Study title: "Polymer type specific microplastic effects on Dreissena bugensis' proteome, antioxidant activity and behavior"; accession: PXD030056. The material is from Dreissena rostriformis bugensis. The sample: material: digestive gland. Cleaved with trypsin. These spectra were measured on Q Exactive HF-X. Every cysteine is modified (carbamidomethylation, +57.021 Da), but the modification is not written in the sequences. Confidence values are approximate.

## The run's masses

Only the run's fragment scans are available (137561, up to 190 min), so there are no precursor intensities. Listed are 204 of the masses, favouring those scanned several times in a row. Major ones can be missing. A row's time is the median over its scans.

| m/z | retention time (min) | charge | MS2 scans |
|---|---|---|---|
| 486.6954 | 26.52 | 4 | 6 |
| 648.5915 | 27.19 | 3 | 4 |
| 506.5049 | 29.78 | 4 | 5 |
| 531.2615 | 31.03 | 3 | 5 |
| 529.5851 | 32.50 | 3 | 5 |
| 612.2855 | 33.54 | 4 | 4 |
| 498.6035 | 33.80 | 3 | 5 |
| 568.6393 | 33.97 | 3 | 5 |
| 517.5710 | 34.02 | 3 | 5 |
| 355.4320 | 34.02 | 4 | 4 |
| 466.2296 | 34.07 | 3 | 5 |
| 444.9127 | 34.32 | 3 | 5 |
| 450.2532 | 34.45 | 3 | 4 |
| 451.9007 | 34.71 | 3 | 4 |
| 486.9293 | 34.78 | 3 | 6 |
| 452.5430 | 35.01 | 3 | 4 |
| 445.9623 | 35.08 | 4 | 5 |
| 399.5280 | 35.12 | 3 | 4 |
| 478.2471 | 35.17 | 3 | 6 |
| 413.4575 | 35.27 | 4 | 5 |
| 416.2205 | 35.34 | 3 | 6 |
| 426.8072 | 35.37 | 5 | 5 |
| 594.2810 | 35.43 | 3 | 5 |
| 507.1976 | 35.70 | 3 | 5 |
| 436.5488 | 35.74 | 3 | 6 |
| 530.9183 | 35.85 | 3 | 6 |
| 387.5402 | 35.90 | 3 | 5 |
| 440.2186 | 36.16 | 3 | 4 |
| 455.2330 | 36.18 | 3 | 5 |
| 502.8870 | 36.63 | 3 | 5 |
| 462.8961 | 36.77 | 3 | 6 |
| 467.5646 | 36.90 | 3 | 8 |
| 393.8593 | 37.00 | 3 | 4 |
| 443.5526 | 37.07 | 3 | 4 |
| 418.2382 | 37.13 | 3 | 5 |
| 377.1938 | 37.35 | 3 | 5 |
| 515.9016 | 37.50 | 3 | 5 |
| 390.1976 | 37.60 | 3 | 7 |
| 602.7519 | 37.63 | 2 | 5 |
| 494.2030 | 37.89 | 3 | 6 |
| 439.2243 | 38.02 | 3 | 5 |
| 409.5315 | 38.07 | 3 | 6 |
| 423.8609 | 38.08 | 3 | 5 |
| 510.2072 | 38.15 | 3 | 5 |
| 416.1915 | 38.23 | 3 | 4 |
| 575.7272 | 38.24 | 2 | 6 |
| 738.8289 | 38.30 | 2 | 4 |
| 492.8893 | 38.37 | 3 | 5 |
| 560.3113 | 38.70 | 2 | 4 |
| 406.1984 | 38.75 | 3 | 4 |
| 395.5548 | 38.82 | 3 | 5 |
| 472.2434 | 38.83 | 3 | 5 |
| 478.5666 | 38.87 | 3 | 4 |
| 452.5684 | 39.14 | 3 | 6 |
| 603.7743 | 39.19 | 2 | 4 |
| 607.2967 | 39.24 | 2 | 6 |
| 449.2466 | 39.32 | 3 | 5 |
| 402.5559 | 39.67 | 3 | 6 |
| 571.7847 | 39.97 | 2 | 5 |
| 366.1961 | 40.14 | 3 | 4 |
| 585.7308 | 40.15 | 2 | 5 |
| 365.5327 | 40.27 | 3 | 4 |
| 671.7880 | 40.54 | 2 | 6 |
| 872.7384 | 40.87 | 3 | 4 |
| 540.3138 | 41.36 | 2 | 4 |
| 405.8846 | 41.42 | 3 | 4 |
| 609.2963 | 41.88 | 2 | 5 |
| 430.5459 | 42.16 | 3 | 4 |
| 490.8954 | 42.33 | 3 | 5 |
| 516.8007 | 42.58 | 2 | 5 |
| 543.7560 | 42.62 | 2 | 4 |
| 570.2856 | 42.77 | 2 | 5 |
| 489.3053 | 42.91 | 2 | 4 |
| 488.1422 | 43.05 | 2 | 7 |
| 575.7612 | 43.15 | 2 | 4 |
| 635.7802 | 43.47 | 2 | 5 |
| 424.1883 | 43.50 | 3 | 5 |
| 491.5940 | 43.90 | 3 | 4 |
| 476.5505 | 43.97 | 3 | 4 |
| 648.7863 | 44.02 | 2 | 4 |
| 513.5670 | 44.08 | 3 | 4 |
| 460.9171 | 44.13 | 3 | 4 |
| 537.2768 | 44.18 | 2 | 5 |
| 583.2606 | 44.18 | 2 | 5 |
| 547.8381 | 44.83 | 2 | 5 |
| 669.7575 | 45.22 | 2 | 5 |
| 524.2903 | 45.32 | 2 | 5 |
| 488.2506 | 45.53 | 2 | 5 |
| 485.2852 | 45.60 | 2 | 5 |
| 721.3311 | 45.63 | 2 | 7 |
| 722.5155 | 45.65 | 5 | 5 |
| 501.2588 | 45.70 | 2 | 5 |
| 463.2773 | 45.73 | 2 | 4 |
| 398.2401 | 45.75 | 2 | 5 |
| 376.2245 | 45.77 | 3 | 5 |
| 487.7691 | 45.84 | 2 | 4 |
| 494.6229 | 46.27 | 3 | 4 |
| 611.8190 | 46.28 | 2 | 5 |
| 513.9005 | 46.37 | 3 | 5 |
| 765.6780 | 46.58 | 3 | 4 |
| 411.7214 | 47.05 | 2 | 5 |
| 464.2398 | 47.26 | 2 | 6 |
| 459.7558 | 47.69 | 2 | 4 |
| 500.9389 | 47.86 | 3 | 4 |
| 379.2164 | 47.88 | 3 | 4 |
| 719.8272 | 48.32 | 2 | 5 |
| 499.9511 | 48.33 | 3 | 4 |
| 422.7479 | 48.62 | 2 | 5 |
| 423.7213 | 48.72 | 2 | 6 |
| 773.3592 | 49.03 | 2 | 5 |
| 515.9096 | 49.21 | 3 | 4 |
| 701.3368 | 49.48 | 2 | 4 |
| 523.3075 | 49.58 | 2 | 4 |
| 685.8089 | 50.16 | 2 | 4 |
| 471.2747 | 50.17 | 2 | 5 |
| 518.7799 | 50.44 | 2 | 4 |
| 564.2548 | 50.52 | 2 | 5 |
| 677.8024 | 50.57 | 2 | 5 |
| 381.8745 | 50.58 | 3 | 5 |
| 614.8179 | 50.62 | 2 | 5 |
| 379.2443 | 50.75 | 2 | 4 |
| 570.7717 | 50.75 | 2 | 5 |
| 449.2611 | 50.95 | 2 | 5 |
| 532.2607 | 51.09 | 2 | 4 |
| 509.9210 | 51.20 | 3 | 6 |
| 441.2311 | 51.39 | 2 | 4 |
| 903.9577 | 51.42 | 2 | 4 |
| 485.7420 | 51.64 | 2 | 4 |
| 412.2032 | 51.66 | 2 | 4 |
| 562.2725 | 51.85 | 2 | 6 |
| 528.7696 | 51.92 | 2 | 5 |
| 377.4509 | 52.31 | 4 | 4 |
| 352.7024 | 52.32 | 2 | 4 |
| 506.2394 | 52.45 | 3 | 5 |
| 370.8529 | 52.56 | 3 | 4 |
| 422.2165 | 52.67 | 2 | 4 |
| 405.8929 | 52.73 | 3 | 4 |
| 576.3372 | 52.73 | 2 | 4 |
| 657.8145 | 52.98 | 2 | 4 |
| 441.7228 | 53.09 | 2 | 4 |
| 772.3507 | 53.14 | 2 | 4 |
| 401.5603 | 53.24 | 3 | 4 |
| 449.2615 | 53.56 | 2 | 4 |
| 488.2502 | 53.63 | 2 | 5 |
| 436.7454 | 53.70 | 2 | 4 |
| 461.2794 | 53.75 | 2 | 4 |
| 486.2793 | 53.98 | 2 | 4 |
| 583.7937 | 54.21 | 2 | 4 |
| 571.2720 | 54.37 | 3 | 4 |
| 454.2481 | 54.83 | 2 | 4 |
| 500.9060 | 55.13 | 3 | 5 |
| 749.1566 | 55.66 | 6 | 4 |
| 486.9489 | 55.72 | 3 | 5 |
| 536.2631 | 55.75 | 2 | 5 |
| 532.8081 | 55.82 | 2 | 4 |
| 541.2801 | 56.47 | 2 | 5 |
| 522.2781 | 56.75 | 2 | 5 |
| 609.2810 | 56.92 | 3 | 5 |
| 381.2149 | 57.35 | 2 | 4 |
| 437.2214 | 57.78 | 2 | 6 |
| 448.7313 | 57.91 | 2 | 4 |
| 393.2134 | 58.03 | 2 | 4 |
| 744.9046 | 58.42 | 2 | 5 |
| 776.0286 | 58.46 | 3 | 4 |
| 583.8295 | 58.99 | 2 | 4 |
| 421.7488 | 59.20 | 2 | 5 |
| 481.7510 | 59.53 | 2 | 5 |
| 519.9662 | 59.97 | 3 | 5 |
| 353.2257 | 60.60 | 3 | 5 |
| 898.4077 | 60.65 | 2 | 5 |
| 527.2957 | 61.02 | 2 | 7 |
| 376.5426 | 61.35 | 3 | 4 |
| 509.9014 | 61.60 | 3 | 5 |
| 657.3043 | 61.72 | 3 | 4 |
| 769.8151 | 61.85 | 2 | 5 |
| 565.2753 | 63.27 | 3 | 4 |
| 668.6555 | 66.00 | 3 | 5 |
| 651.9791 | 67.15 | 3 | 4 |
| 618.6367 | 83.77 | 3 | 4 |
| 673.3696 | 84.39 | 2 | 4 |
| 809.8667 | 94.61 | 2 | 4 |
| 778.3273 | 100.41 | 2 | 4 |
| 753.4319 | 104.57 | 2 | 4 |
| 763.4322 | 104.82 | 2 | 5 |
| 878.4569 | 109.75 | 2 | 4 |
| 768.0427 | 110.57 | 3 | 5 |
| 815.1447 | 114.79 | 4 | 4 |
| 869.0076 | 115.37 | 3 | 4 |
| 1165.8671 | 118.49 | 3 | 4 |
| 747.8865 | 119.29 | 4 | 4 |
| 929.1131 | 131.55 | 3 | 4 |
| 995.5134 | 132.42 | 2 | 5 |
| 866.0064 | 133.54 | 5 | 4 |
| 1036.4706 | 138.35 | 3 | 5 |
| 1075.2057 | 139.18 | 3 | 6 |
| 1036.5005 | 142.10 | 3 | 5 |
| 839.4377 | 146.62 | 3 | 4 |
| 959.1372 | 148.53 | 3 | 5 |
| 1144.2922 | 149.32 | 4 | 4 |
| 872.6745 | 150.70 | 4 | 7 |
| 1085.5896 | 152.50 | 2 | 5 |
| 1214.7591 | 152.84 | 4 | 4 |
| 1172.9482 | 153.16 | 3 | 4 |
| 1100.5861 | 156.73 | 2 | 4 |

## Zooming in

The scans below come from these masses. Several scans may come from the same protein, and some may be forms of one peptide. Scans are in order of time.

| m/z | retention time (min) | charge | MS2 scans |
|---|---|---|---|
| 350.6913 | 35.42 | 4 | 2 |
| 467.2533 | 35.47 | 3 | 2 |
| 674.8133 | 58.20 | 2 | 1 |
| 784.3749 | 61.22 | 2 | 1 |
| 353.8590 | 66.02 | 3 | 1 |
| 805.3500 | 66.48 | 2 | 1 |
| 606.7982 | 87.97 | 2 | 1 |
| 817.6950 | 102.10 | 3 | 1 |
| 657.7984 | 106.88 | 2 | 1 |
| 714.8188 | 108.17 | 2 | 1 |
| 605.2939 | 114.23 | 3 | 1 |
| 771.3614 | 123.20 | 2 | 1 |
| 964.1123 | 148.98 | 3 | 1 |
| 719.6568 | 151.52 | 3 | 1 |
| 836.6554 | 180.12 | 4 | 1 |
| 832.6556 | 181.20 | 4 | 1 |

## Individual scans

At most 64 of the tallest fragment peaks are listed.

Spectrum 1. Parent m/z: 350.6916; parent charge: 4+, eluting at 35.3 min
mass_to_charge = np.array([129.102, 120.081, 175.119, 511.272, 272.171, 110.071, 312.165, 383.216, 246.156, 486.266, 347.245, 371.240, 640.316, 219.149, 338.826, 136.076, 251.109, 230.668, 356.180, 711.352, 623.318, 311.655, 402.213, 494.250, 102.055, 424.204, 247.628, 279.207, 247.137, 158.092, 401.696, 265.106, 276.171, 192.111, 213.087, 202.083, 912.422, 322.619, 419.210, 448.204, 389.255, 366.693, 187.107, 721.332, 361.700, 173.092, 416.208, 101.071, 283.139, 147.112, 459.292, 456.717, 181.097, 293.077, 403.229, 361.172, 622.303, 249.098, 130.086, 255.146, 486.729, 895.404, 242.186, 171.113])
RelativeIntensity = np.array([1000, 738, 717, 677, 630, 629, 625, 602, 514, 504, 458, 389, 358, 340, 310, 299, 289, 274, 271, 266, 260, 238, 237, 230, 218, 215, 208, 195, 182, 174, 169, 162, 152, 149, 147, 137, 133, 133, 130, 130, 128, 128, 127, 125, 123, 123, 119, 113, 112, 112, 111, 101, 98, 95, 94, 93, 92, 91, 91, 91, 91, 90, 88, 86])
Candidate: IKFVSNAEQHAR
Confidence: secure, 99%
Source protein: Uncharacterized protein (DPMN_026087, A0A9D4LSK1, Dreissena polymorpha)
Fragment matches:
mz,ion
120.081,imm. F
175.119,y1
511.272,y4
110.071,imm. H
383.216,y3
246.156,y2
371.240,b3-H2O
640.316,y5
356.180,y6++
711.352,y6
311.655,y5-H2O++
494.250,y4-NH3
102.055,imm. E
247.628,y4-NH3++
158.092,y1-NH3
276.171,internal KF
192.111,y3++
202.083,internal SN
912.422,y8
448.204,y8-NH3++
389.255,b3
187.107,internal VS
101.071,imm. Q
456.717,y8++
622.303,y5-H2O
895.404,y8-NH3
242.186,b2

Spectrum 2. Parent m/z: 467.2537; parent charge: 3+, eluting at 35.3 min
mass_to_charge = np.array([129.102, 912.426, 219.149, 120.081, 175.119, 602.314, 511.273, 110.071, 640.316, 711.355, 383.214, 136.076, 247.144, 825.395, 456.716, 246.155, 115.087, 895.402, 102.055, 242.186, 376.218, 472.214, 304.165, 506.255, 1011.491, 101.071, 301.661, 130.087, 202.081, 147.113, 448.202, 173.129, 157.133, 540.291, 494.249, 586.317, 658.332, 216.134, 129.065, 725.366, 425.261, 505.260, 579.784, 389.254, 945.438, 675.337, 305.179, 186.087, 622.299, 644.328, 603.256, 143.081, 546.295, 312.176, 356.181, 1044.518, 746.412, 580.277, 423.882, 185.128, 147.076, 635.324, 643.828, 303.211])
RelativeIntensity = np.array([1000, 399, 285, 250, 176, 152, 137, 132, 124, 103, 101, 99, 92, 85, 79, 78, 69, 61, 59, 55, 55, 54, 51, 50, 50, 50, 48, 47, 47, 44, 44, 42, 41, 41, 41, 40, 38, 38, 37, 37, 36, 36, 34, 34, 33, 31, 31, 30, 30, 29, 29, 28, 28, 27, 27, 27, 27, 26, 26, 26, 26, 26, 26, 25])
The same neutral mass as scan 1, in a different charge state and at about the same time. Shared peaks include scan 1's y2, y3, y4, y5, y6, y6++, y8 and y8++.
Candidate: IKFVSNAEQHAR
Confidence: secure, 99%
Source protein: Uncharacterized protein (DPMN_026087, A0A9D4LSK1, Dreissena polymorpha)
Fragment matches:
mz,ion
912.426,y8
219.149,internal FV-CO
120.081,imm. F
175.119,y1
511.273,y4
110.071,imm. H
640.316,y5
711.355,y6
383.214,y3
247.144,internal FV
825.395,y7
456.716,y8++
246.155,y2
895.402,y8-NH3
102.055,imm. E
242.186,b2
506.255,y9++
1011.491,y9
101.071,imm. Q
202.081,internal SN
448.202,y8-NH3++
494.249,y4-NH3
579.784,y10++
389.254,b3
186.087,internal NA
622.299,y5-H2O
644.328,y11++ M+1
356.181,y6++
635.324,y11-NH3++
643.828,y11++

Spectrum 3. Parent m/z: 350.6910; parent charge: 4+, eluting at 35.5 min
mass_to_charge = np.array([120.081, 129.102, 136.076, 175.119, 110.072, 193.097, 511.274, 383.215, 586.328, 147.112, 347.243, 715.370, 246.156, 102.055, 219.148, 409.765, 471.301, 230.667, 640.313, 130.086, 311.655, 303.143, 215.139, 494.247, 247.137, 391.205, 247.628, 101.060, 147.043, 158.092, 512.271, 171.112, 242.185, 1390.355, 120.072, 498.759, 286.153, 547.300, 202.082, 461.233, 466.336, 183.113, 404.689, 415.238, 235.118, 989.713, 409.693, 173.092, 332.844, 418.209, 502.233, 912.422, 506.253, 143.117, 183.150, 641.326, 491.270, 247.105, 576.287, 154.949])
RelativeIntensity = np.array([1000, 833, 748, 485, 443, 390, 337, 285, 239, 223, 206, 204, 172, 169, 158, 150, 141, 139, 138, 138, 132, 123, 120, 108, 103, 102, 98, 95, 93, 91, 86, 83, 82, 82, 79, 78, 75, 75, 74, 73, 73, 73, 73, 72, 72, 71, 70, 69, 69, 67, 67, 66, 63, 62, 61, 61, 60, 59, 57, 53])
The same precursor as scan 1 and at about the same time. Shared peaks include that scan's b2, y1, y2, y3, y4, y5 and y8.
Candidate: IKFVSNAEQHAR
Confidence: secure, 99%
Source protein: Uncharacterized protein (DPMN_026087, A0A9D4LSK1, Dreissena polymorpha)
Fragment matches:
mz,ion
120.081,imm. F
175.119,y1
110.072,imm. H
511.274,y4
383.215,y3
246.156,y2
102.055,imm. E
471.301,b4-NH3
640.313,y5
311.655,y5-H2O++
494.247,y4-NH3
247.628,y4-NH3++
158.092,y1-NH3
242.185,b2
404.689,y7-NH3++
912.422,y8
506.253,y9++

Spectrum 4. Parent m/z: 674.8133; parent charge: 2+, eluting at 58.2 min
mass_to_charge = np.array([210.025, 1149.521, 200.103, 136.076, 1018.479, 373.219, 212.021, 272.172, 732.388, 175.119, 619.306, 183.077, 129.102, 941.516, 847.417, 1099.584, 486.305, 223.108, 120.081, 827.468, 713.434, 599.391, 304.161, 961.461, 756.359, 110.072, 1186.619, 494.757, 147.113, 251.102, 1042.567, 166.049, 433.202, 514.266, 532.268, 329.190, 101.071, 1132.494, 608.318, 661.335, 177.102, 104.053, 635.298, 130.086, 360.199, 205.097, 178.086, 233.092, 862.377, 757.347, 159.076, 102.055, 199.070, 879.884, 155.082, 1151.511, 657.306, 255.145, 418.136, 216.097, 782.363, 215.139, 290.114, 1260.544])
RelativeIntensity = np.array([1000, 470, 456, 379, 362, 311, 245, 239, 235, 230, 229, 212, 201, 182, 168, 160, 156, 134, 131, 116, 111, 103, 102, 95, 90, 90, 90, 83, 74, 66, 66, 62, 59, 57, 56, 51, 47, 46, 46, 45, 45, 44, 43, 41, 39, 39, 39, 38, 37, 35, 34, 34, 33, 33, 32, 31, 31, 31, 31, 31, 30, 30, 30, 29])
Candidate: AQMGNDLSVEER
Confidence: secure, 99%
Source protein: 14-3-3 protein epsilon (DPMN_015443, A0A9D4S663, Dreissena polymorpha)
Fragment matches:
mz,ion
1149.521,y10
200.103,b2
1018.479,y9
732.388,y6
175.119,y1
619.306,y5
183.077,b2-NH3
847.417,y7
304.161,y2
961.461,y8
433.202,y3
514.266,y4-H2O
532.268,y4
101.071,imm. Q
1132.494,y10-NH3
104.053,imm. M
102.055,imm. E
418.136,internal MGND
1260.544,y11-NH3

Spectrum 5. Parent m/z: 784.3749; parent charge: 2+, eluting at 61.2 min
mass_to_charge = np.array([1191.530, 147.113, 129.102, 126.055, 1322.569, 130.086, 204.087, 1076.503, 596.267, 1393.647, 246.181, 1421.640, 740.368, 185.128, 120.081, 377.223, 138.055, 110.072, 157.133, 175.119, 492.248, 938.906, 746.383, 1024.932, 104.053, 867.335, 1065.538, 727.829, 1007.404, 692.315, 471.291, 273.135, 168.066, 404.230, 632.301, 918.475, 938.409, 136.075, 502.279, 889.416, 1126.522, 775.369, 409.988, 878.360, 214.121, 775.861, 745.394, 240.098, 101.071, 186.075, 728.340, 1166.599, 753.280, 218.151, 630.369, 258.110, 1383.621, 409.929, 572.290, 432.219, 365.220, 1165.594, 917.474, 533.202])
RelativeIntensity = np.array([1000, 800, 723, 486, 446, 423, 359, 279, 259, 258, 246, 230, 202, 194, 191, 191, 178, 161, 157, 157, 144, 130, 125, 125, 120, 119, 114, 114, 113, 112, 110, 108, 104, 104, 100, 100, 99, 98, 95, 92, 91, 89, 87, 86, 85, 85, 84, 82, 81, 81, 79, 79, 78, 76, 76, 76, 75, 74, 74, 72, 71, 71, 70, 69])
Candidate: LAEQAERYDDMVK
Confidence: secure, 99%
Source protein: 14-3-3 protein epsilon (DPMN_015443, A0A9D4S663, Dreissena polymorpha)
Fragment matches:
mz,ion
1191.530,b10
147.113,y1
129.102,y1-H2O
1322.569,b11
130.086,y1-NH3
1076.503,b9
596.267,b10++
1393.647,a12
246.181,y2
1421.640,b12
185.128,b2
377.223,y3
157.133,a2
492.248,y4
104.053,imm. M
727.829,y12++
692.315,y11++
136.075,imm. Y
1126.522,y9
775.369,precursor-H2O++
775.861,precursor-NH3++
240.098,internal EQ-H2O
101.071,imm. Q
258.110,internal EQ
1383.621,y11

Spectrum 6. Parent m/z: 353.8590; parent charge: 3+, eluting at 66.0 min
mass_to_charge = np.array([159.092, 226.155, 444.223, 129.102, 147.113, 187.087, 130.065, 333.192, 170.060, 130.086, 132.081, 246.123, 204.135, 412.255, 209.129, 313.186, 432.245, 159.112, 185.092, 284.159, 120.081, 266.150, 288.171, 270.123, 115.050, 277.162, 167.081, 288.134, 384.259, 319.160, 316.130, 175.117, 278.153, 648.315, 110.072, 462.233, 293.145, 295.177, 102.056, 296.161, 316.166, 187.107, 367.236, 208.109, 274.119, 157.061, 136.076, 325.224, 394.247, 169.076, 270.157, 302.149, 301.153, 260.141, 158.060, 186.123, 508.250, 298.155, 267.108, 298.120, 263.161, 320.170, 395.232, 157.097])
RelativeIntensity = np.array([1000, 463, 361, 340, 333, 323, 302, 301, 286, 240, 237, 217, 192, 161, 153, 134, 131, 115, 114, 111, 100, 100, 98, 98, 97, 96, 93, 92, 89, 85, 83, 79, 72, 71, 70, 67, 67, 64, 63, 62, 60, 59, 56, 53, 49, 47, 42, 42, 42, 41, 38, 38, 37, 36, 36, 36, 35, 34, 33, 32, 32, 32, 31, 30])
Candidate: KPSVWEWK
Confidence: secure, 99%
Source protein: Uncharacterized protein (DPMN_026087, A0A9D4LSK1, Dreissena polymorpha)
Fragment matches:
mz,ion
159.092,imm. W
226.155,b2
444.223,y3-H2O
129.102,y1-H2O
147.113,y1
333.192,y2
130.086,y1-NH3
412.255,b4
209.129,b2-NH3
313.186,b3
159.112,internal SV-CO
185.092,internal PS
284.159,internal PSV
266.150,internal PSV-H2O
167.081,internal PS-H2O
288.134,internal WE-CO
384.259,a4
316.130,internal WE
648.315,y4
462.233,y3
295.177,b3-H2O
102.056,imm. E
296.161,b3-NH3
316.166,y2-NH3
187.107,internal SV
394.247,b4-H2O
298.120,internal WE-H2O
395.232,b4-NH3
157.097,b3++

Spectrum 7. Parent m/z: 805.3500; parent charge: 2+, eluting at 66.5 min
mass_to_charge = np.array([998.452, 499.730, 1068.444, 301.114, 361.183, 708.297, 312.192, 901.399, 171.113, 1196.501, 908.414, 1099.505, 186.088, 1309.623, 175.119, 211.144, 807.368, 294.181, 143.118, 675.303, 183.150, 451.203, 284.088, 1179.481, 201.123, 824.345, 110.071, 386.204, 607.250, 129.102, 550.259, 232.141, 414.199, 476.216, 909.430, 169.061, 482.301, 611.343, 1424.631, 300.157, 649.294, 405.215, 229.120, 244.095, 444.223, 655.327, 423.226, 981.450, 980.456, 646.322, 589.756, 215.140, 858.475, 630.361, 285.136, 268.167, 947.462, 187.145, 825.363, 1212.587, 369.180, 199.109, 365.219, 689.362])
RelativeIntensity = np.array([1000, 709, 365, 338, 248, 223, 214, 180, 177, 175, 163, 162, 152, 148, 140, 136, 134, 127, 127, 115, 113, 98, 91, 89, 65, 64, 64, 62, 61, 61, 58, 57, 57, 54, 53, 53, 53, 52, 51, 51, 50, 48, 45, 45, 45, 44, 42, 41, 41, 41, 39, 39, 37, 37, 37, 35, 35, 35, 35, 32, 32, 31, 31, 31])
Candidate: CASQTDQGIAWGCR
Confidence: outside chance, 25%
Source protein: UPAR/Ly6 domain-containing protein qvr (DPMN_030213, A0A9D4RGX2, Dreissena polymorpha), if the peptide is right
Fragment matches:
mz,ion
175.119,y1
649.294,y5
947.462,y8

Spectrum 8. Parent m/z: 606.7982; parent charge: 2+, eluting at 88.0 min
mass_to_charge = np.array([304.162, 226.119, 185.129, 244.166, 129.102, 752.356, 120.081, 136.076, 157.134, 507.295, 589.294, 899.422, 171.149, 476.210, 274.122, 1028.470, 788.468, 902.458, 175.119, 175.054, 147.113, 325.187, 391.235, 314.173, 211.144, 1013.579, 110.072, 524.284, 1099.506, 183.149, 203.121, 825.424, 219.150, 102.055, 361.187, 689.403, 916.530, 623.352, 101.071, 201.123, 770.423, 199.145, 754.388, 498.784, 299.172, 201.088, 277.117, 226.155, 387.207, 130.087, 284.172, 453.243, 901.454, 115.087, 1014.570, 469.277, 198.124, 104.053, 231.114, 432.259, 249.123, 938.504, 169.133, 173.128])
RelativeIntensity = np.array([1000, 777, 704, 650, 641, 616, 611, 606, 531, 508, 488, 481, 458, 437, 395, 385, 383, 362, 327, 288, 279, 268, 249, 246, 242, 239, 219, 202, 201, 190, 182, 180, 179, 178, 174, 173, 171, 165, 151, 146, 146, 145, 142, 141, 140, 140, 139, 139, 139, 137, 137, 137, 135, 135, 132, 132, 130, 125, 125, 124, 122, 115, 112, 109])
Candidate: LAEFYIGDER
Confidence: secure, 99%
Source protein: 14-3-3 protein epsilon (DPMN_015443, A0A9D4S663, Dreissena polymorpha)
Fragment matches:
mz,ion
304.162,y2
185.129,b2
752.356,y6
120.081,imm. F
136.076,imm. Y
157.134,a2
589.294,y5
899.422,y7
476.210,y4
1028.470,y8
175.119,y1
314.173,b3
1099.506,y9
102.055,imm. E

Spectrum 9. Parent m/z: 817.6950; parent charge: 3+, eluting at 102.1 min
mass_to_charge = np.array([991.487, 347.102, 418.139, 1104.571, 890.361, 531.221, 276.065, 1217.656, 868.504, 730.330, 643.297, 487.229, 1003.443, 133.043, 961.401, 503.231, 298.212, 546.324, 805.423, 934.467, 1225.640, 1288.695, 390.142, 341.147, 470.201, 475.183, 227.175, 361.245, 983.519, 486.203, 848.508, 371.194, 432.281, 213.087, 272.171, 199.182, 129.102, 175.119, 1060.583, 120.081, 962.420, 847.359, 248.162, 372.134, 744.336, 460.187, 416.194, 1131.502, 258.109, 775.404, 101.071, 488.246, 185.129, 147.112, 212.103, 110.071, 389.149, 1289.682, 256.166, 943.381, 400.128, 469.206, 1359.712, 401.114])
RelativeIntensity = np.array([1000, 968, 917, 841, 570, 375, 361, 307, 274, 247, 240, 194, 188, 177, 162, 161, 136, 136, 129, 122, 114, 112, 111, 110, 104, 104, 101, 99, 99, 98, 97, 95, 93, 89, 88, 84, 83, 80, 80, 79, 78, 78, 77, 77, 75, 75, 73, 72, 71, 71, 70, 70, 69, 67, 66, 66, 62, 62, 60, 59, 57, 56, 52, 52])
Candidate: unassigned

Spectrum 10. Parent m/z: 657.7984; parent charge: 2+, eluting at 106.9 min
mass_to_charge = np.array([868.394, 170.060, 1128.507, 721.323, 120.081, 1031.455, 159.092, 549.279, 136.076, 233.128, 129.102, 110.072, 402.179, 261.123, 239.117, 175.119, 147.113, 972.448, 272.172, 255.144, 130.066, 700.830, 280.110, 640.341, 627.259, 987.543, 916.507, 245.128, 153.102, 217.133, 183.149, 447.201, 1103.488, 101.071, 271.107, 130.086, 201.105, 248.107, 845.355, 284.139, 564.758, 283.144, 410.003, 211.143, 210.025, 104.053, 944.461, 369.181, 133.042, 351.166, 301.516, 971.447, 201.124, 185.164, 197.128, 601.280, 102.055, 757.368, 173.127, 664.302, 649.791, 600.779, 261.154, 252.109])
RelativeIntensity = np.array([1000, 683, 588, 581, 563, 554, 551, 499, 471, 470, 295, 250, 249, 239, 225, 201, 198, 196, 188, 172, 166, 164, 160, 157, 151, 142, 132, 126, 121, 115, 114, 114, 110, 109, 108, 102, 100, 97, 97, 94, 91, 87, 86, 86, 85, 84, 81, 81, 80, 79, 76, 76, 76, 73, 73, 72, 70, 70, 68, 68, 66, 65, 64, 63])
Candidate: WPYFGDYNPR
Confidence: secure, 99%
Source protein: Uncharacterized protein (DPMN_026087, A0A9D4LSK1, Dreissena polymorpha)
Fragment matches:
mz,ion
868.394,y7
1128.507,y9
721.323,y6
120.081,imm. F
1031.455,y8
159.092,imm. W
549.279,y4
136.076,imm. Y
233.128,internal PY-CO
261.123,internal PY
175.119,y1
272.172,y2
255.144,y2-NH3
447.201,b3
284.139,b2
564.758,y9++
664.302,y5

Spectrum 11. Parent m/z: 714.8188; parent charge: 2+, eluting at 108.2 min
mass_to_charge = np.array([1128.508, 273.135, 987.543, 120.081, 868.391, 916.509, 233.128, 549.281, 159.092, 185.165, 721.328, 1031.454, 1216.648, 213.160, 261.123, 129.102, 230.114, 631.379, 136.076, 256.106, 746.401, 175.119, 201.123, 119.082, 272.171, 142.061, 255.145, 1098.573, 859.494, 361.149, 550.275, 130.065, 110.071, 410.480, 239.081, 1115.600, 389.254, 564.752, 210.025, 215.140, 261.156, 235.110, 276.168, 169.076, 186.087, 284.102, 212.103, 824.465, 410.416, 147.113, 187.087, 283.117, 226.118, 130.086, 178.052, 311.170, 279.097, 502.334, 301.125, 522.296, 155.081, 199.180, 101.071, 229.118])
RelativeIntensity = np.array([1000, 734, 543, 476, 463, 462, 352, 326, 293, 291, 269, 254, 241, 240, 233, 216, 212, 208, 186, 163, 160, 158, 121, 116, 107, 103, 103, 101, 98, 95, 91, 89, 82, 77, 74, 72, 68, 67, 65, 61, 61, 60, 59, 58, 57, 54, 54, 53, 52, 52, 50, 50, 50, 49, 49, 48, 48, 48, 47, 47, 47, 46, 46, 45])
Relative to scan 10, the neutral mass is about 114.04 Da heavier. Shared peaks include scan 10's y1, y2, y4, y6, y7, y8, y9 and y9++.
Candidate: NWPYFGDYNPR
Confidence: secure, 99%
Source protein: Uncharacterized protein (DPMN_026087, A0A9D4LSK1, Dreissena polymorpha)
Fragment matches:
mz,ion
1128.508,y9
273.135,a2
120.081,imm. F
868.391,y7
233.128,internal PY-CO
549.281,y4
159.092,imm. W
721.328,y6
1031.454,y8
261.123,internal PY
136.076,imm. Y
175.119,y1
272.171,y2
255.145,y2-NH3
564.752,y9++
284.102,b2-NH3
212.103,internal NP
283.117,b2-H2O
279.097,internal DY
301.125,b2

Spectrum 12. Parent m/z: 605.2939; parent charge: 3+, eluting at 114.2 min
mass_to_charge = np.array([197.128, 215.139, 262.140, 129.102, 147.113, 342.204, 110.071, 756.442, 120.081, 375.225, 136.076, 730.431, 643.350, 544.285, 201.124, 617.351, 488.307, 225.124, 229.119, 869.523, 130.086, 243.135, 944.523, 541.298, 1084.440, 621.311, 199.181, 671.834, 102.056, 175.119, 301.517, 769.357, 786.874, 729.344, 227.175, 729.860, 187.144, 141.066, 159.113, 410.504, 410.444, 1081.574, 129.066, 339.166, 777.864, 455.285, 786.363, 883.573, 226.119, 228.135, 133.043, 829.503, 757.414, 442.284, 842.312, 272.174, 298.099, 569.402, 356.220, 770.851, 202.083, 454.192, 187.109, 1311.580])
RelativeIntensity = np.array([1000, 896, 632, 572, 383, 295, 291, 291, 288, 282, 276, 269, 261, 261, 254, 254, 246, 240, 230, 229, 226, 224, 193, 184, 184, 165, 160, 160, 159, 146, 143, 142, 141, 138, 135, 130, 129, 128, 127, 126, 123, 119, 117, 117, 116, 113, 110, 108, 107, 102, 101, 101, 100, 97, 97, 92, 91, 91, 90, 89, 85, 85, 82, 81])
Candidate: no peptide assigned

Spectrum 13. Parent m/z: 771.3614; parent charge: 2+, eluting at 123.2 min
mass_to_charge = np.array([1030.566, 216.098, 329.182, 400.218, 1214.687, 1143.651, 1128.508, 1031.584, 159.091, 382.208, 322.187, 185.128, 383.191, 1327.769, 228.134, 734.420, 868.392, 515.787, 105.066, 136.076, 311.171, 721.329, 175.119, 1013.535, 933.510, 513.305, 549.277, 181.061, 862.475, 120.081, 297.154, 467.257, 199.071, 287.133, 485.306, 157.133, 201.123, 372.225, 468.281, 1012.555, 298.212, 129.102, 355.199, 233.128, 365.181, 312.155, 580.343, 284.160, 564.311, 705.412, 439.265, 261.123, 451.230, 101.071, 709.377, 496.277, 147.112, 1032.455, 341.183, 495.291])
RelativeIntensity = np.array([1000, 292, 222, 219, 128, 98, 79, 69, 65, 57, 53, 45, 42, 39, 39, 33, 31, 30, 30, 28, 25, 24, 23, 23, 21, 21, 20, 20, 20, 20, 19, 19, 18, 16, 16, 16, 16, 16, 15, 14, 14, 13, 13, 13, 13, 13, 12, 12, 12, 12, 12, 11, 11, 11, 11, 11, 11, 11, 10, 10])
Against scan 11, the neutral mass is about 113.09 Da heavier. Shared peaks include that scan's y1, y4, y6, y7 and y9.
Candidate: LNWPYFGDYNPR
Confidence: probable, 90%
Source protein: Uncharacterized protein (DPMN_026087, A0A9D4LSK1, Dreissena polymorpha)
Fragment matches:
mz,ion
1128.508,y9
159.091,imm. W
228.134,b2
868.392,y7
136.076,imm. Y
721.329,y6
175.119,y1
549.277,y4
120.081,imm. F
Likely also present: SQIAIPAQGLIEFR [z=2] - b2 216.098, y2 322.187, b3 329.182, b4 400.218, y3 451.230, b5 513.305, y4 564.311, y6 734.420, y7 862.475, y8 933.510, y9 1030.566, y10 1143.651, y11 1214.687, y12 1327.769

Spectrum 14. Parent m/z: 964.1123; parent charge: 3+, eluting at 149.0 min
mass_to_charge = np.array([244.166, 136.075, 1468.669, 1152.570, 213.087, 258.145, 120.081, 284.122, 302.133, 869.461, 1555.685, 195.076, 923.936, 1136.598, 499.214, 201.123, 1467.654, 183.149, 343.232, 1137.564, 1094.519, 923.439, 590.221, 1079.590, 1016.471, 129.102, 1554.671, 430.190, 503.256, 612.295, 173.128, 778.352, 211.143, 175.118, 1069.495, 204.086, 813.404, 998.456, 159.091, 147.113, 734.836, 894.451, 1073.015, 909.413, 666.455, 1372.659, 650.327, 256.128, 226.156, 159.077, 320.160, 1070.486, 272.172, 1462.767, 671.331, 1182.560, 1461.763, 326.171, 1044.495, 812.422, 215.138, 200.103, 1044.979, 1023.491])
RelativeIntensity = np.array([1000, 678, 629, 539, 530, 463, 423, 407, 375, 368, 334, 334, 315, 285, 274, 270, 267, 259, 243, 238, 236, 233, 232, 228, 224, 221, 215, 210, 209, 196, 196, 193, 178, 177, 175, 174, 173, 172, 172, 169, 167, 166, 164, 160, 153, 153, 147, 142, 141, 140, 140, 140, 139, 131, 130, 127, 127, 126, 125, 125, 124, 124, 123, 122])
Candidate: MQTENVVSSPSSDVKDYEYSLCVPR
Confidence: favoured, 70%
Source protein: TASOR pseudo-PARP domain-containing protein (DPMN_033198, A0A9D4M5A4, Dreissena polymorpha), if the peptide is right
Fragment matches:
mz,ion
136.075,imm. Y
1094.519,y19++
175.118,y1
894.451,y7
909.413,y15++
272.172,y2
1044.979,y18++
1023.491,y8

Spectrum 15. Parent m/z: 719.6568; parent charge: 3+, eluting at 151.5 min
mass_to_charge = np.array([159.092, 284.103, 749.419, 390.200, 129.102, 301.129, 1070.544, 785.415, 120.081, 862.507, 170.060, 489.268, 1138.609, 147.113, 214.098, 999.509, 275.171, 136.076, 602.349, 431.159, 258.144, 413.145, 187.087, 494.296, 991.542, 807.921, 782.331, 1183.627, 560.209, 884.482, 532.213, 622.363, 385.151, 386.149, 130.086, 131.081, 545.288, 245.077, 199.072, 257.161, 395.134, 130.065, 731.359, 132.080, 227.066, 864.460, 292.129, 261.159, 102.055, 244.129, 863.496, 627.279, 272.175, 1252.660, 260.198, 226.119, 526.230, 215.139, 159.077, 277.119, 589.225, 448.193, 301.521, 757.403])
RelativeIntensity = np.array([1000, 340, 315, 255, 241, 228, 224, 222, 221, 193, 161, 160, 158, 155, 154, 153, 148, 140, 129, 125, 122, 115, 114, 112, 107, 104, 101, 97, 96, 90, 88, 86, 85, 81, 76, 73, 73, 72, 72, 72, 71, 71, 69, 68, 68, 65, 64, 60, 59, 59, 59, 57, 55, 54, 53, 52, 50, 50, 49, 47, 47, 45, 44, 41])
Candidate: SAFDDAIAELDNLNEDNYK
Confidence: uncertain, 60%
Source protein: 14-3-3 protein epsilon (DPMN_015443, A0A9D4S663, Dreissena polymorpha), if the peptide is right
Fragment matches:
mz,ion
129.102,y1-H2O
120.081,imm. F
147.113,y1
136.076,imm. Y
782.331,y6
130.086,y1-NH3
131.081,a2
102.055,imm. E
159.077,b2
589.225,b6-H2O
Likely also present: WNFEIFLVDQK [z=2] - y2 275.171, b2 301.129, y3 390.200, y4 489.268, y5 602.349, y6 749.419, y7 862.507, y8 991.542, y9 1138.609, y10 1252.660

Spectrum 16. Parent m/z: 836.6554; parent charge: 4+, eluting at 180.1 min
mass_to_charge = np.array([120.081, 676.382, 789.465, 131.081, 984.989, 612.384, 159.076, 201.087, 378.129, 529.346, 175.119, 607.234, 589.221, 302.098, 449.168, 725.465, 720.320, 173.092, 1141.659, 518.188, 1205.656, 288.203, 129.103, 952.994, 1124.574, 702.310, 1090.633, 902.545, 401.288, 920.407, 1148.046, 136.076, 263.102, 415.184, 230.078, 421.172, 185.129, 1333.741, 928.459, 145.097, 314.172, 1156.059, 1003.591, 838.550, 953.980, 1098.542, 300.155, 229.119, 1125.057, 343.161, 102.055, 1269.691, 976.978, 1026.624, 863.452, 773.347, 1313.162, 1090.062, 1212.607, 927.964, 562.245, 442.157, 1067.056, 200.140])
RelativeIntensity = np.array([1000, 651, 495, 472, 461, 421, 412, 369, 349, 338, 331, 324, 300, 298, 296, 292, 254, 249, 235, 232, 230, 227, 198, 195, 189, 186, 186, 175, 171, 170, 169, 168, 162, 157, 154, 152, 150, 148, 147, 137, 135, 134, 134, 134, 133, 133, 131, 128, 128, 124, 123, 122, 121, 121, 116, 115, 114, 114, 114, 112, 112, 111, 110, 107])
Candidate: SAFDDAIAELDNLNEDNYKDSTLIM(+15.99)QLLR
Confidence: secure, 99%
Source protein: 14-3-3 protein epsilon (DPMN_015443, A0A9D4S663, Dreissena polymorpha)
Fragment matches:
mz,ion
120.081,imm. F
676.382,y5
789.465,y6
131.081,a2
984.989,y16++
612.384,y5-CH4SO
159.076,b2
201.087,internal AE
378.129,internal FDD
529.346,y4
175.119,y1
607.234,b6
589.221,b6-H2O
302.098,internal DDA
449.168,internal AFDD
725.465,y6-CH4SO
720.320,b7
173.092,internal AE-CO
1141.659,y10-CH4SO
518.188,b5-H2O
1205.656,y10
288.203,y2
952.994,y16-CH4SO++
702.310,b7-H2O
1090.633,y9
902.545,y7
401.288,y3
920.407,b9
136.076,imm. Y
263.102,internal FD
415.184,internal DDAI
230.078,internal DN
421.172,b4
185.129,internal AI
1333.741,y11
928.459,y15++ M+1
314.172,internal IAE
1156.059,y19++
1003.591,y8
838.550,y7-CH4SO
1098.542,y18++
300.155,internal DAI
229.119,internal LD
343.161,internal LDN
102.055,imm. E
1026.624,y9-CH4SO
863.452,y14++
773.347,b8-H2O
1212.607,y20++
927.964,y15++

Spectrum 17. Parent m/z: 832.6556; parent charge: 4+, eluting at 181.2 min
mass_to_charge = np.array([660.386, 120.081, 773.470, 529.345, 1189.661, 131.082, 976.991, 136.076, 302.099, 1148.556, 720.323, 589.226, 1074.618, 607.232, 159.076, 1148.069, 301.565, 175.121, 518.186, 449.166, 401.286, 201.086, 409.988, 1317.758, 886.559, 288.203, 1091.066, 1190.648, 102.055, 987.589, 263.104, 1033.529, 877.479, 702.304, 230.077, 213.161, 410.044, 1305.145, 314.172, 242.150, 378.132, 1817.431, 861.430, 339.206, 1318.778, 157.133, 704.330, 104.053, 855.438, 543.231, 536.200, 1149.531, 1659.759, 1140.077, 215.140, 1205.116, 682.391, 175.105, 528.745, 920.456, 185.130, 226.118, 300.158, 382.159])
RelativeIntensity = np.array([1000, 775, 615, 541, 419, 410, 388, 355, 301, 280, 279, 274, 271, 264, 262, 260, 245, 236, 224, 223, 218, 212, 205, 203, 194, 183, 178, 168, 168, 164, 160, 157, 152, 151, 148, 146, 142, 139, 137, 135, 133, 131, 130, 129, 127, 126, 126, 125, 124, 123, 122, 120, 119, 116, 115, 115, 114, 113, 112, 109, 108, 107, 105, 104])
Relative to scan 16, this peptide measures about 16.00 Da lighter. Recurring here: scan 16's b2, b6, b7, y1, y2, y3 and y4. Shifted by that mass: that scan's y5 to 660.386, y6 to 773.470, y7 to 886.559, y10 to 1189.661, y11 to 1317.758.
Candidate: SAFDDAIAELDNLNEDNYKDSTLIMQLLR
Confidence: secure, 99%
Source protein: 14-3-3 protein epsilon (DPMN_015443, A0A9D4S663, Dreissena polymorpha)
Fragment matches:
mz,ion
660.386,y5
120.081,imm. F
773.470,y6
529.345,y4
1189.661,y10
131.082,a2
976.991,y16++
136.076,imm. Y
302.099,internal DDA
720.323,b7
589.226,b6-H2O
607.232,b6
159.076,b2
1148.069,y19++
175.121,y1
518.186,b5-H2O
449.166,internal AFDD
401.286,y3
201.086,internal AE
1317.758,y11
886.559,y7
288.203,y2
102.055,imm. E
263.104,internal FD
1033.529,y17++
702.304,b7-H2O
230.077,internal DN
314.172,internal IAE
242.150,internal QL
378.132,internal FDD
157.133,internal AI-CO
104.053,imm. M
855.438,y14++
536.200,b5
215.140,internal TL
185.130,internal AI

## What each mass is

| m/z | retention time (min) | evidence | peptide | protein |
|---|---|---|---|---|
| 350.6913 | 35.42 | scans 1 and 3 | IKFVSNAEQHAR | Uncharacterized protein (A0A9D4LSK1) |
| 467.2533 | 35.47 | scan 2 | IKFVSNAEQHAR | Uncharacterized protein (A0A9D4LSK1) |
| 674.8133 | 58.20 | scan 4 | AQMGNDLSVEER | 14-3-3 protein epsilon (A0A9D4S663) |
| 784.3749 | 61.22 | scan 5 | LAEQAERYDDMVK | 14-3-3 protein epsilon (A0A9D4S663) |
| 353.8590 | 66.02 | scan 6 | KPSVWEWK | Uncharacterized protein (A0A9D4LSK1) |
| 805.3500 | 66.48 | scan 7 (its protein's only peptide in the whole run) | CASQTDQGIAWGCR (only a guess) | UPAR/Ly6 domain-containing protein qvr (A0A9D4RGX2), if the peptide is right (rests on one peptide) |
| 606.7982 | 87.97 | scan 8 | LAEFYIGDER | 14-3-3 protein epsilon (A0A9D4S663) |
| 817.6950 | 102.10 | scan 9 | unlabelled | - |
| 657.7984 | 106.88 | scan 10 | WPYFGDYNPR | Uncharacterized protein (A0A9D4LSK1) |
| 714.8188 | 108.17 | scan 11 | NWPYFGDYNPR | Uncharacterized protein (A0A9D4LSK1) |
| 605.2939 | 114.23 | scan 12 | unlabelled | - |
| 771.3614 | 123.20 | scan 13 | LNWPYFGDYNPR | Uncharacterized protein (A0A9D4LSK1) |
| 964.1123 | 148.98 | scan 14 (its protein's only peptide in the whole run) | MQTENVVSSPSSDVKDYEYSLCVPR (uncertain) | TASOR pseudo-PARP domain-containing protein (A0A9D4M5A4), if the peptide is right (rests on one peptide) |
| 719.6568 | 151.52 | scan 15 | SAFDDAIAELDNLNEDNYK (uncertain) | 14-3-3 protein epsilon (A0A9D4S663), if the peptide is right |
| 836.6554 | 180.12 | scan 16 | SAFDDAIAELDNLNEDNYKDSTLIM(+15.99)QLLR | 14-3-3 protein epsilon (A0A9D4S663) |
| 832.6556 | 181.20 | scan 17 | SAFDDAIAELDNLNEDNYKDSTLIMQLLR | 14-3-3 protein epsilon (A0A9D4S663) |

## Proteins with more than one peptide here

- Scans 1, 2, 3, 6, 10, 11 and 13: 5 peptides of Uncharacterized protein (DPMN_026087, A0A9D4LSK1, Dreissena polymorpha). These scans cover residues 8-19, 29-40 and 55-62 of its 142 residues.
- Scans 4, 5, 8, 16 and 17: 4 peptides of 14-3-3 protein epsilon (DPMN_015443, A0A9D4S663, Dreissena polymorpha). These scans cover residues 13-25, 31-42, 132-141 and 197-225 of its 257 residues. Scan 15 may belong here too.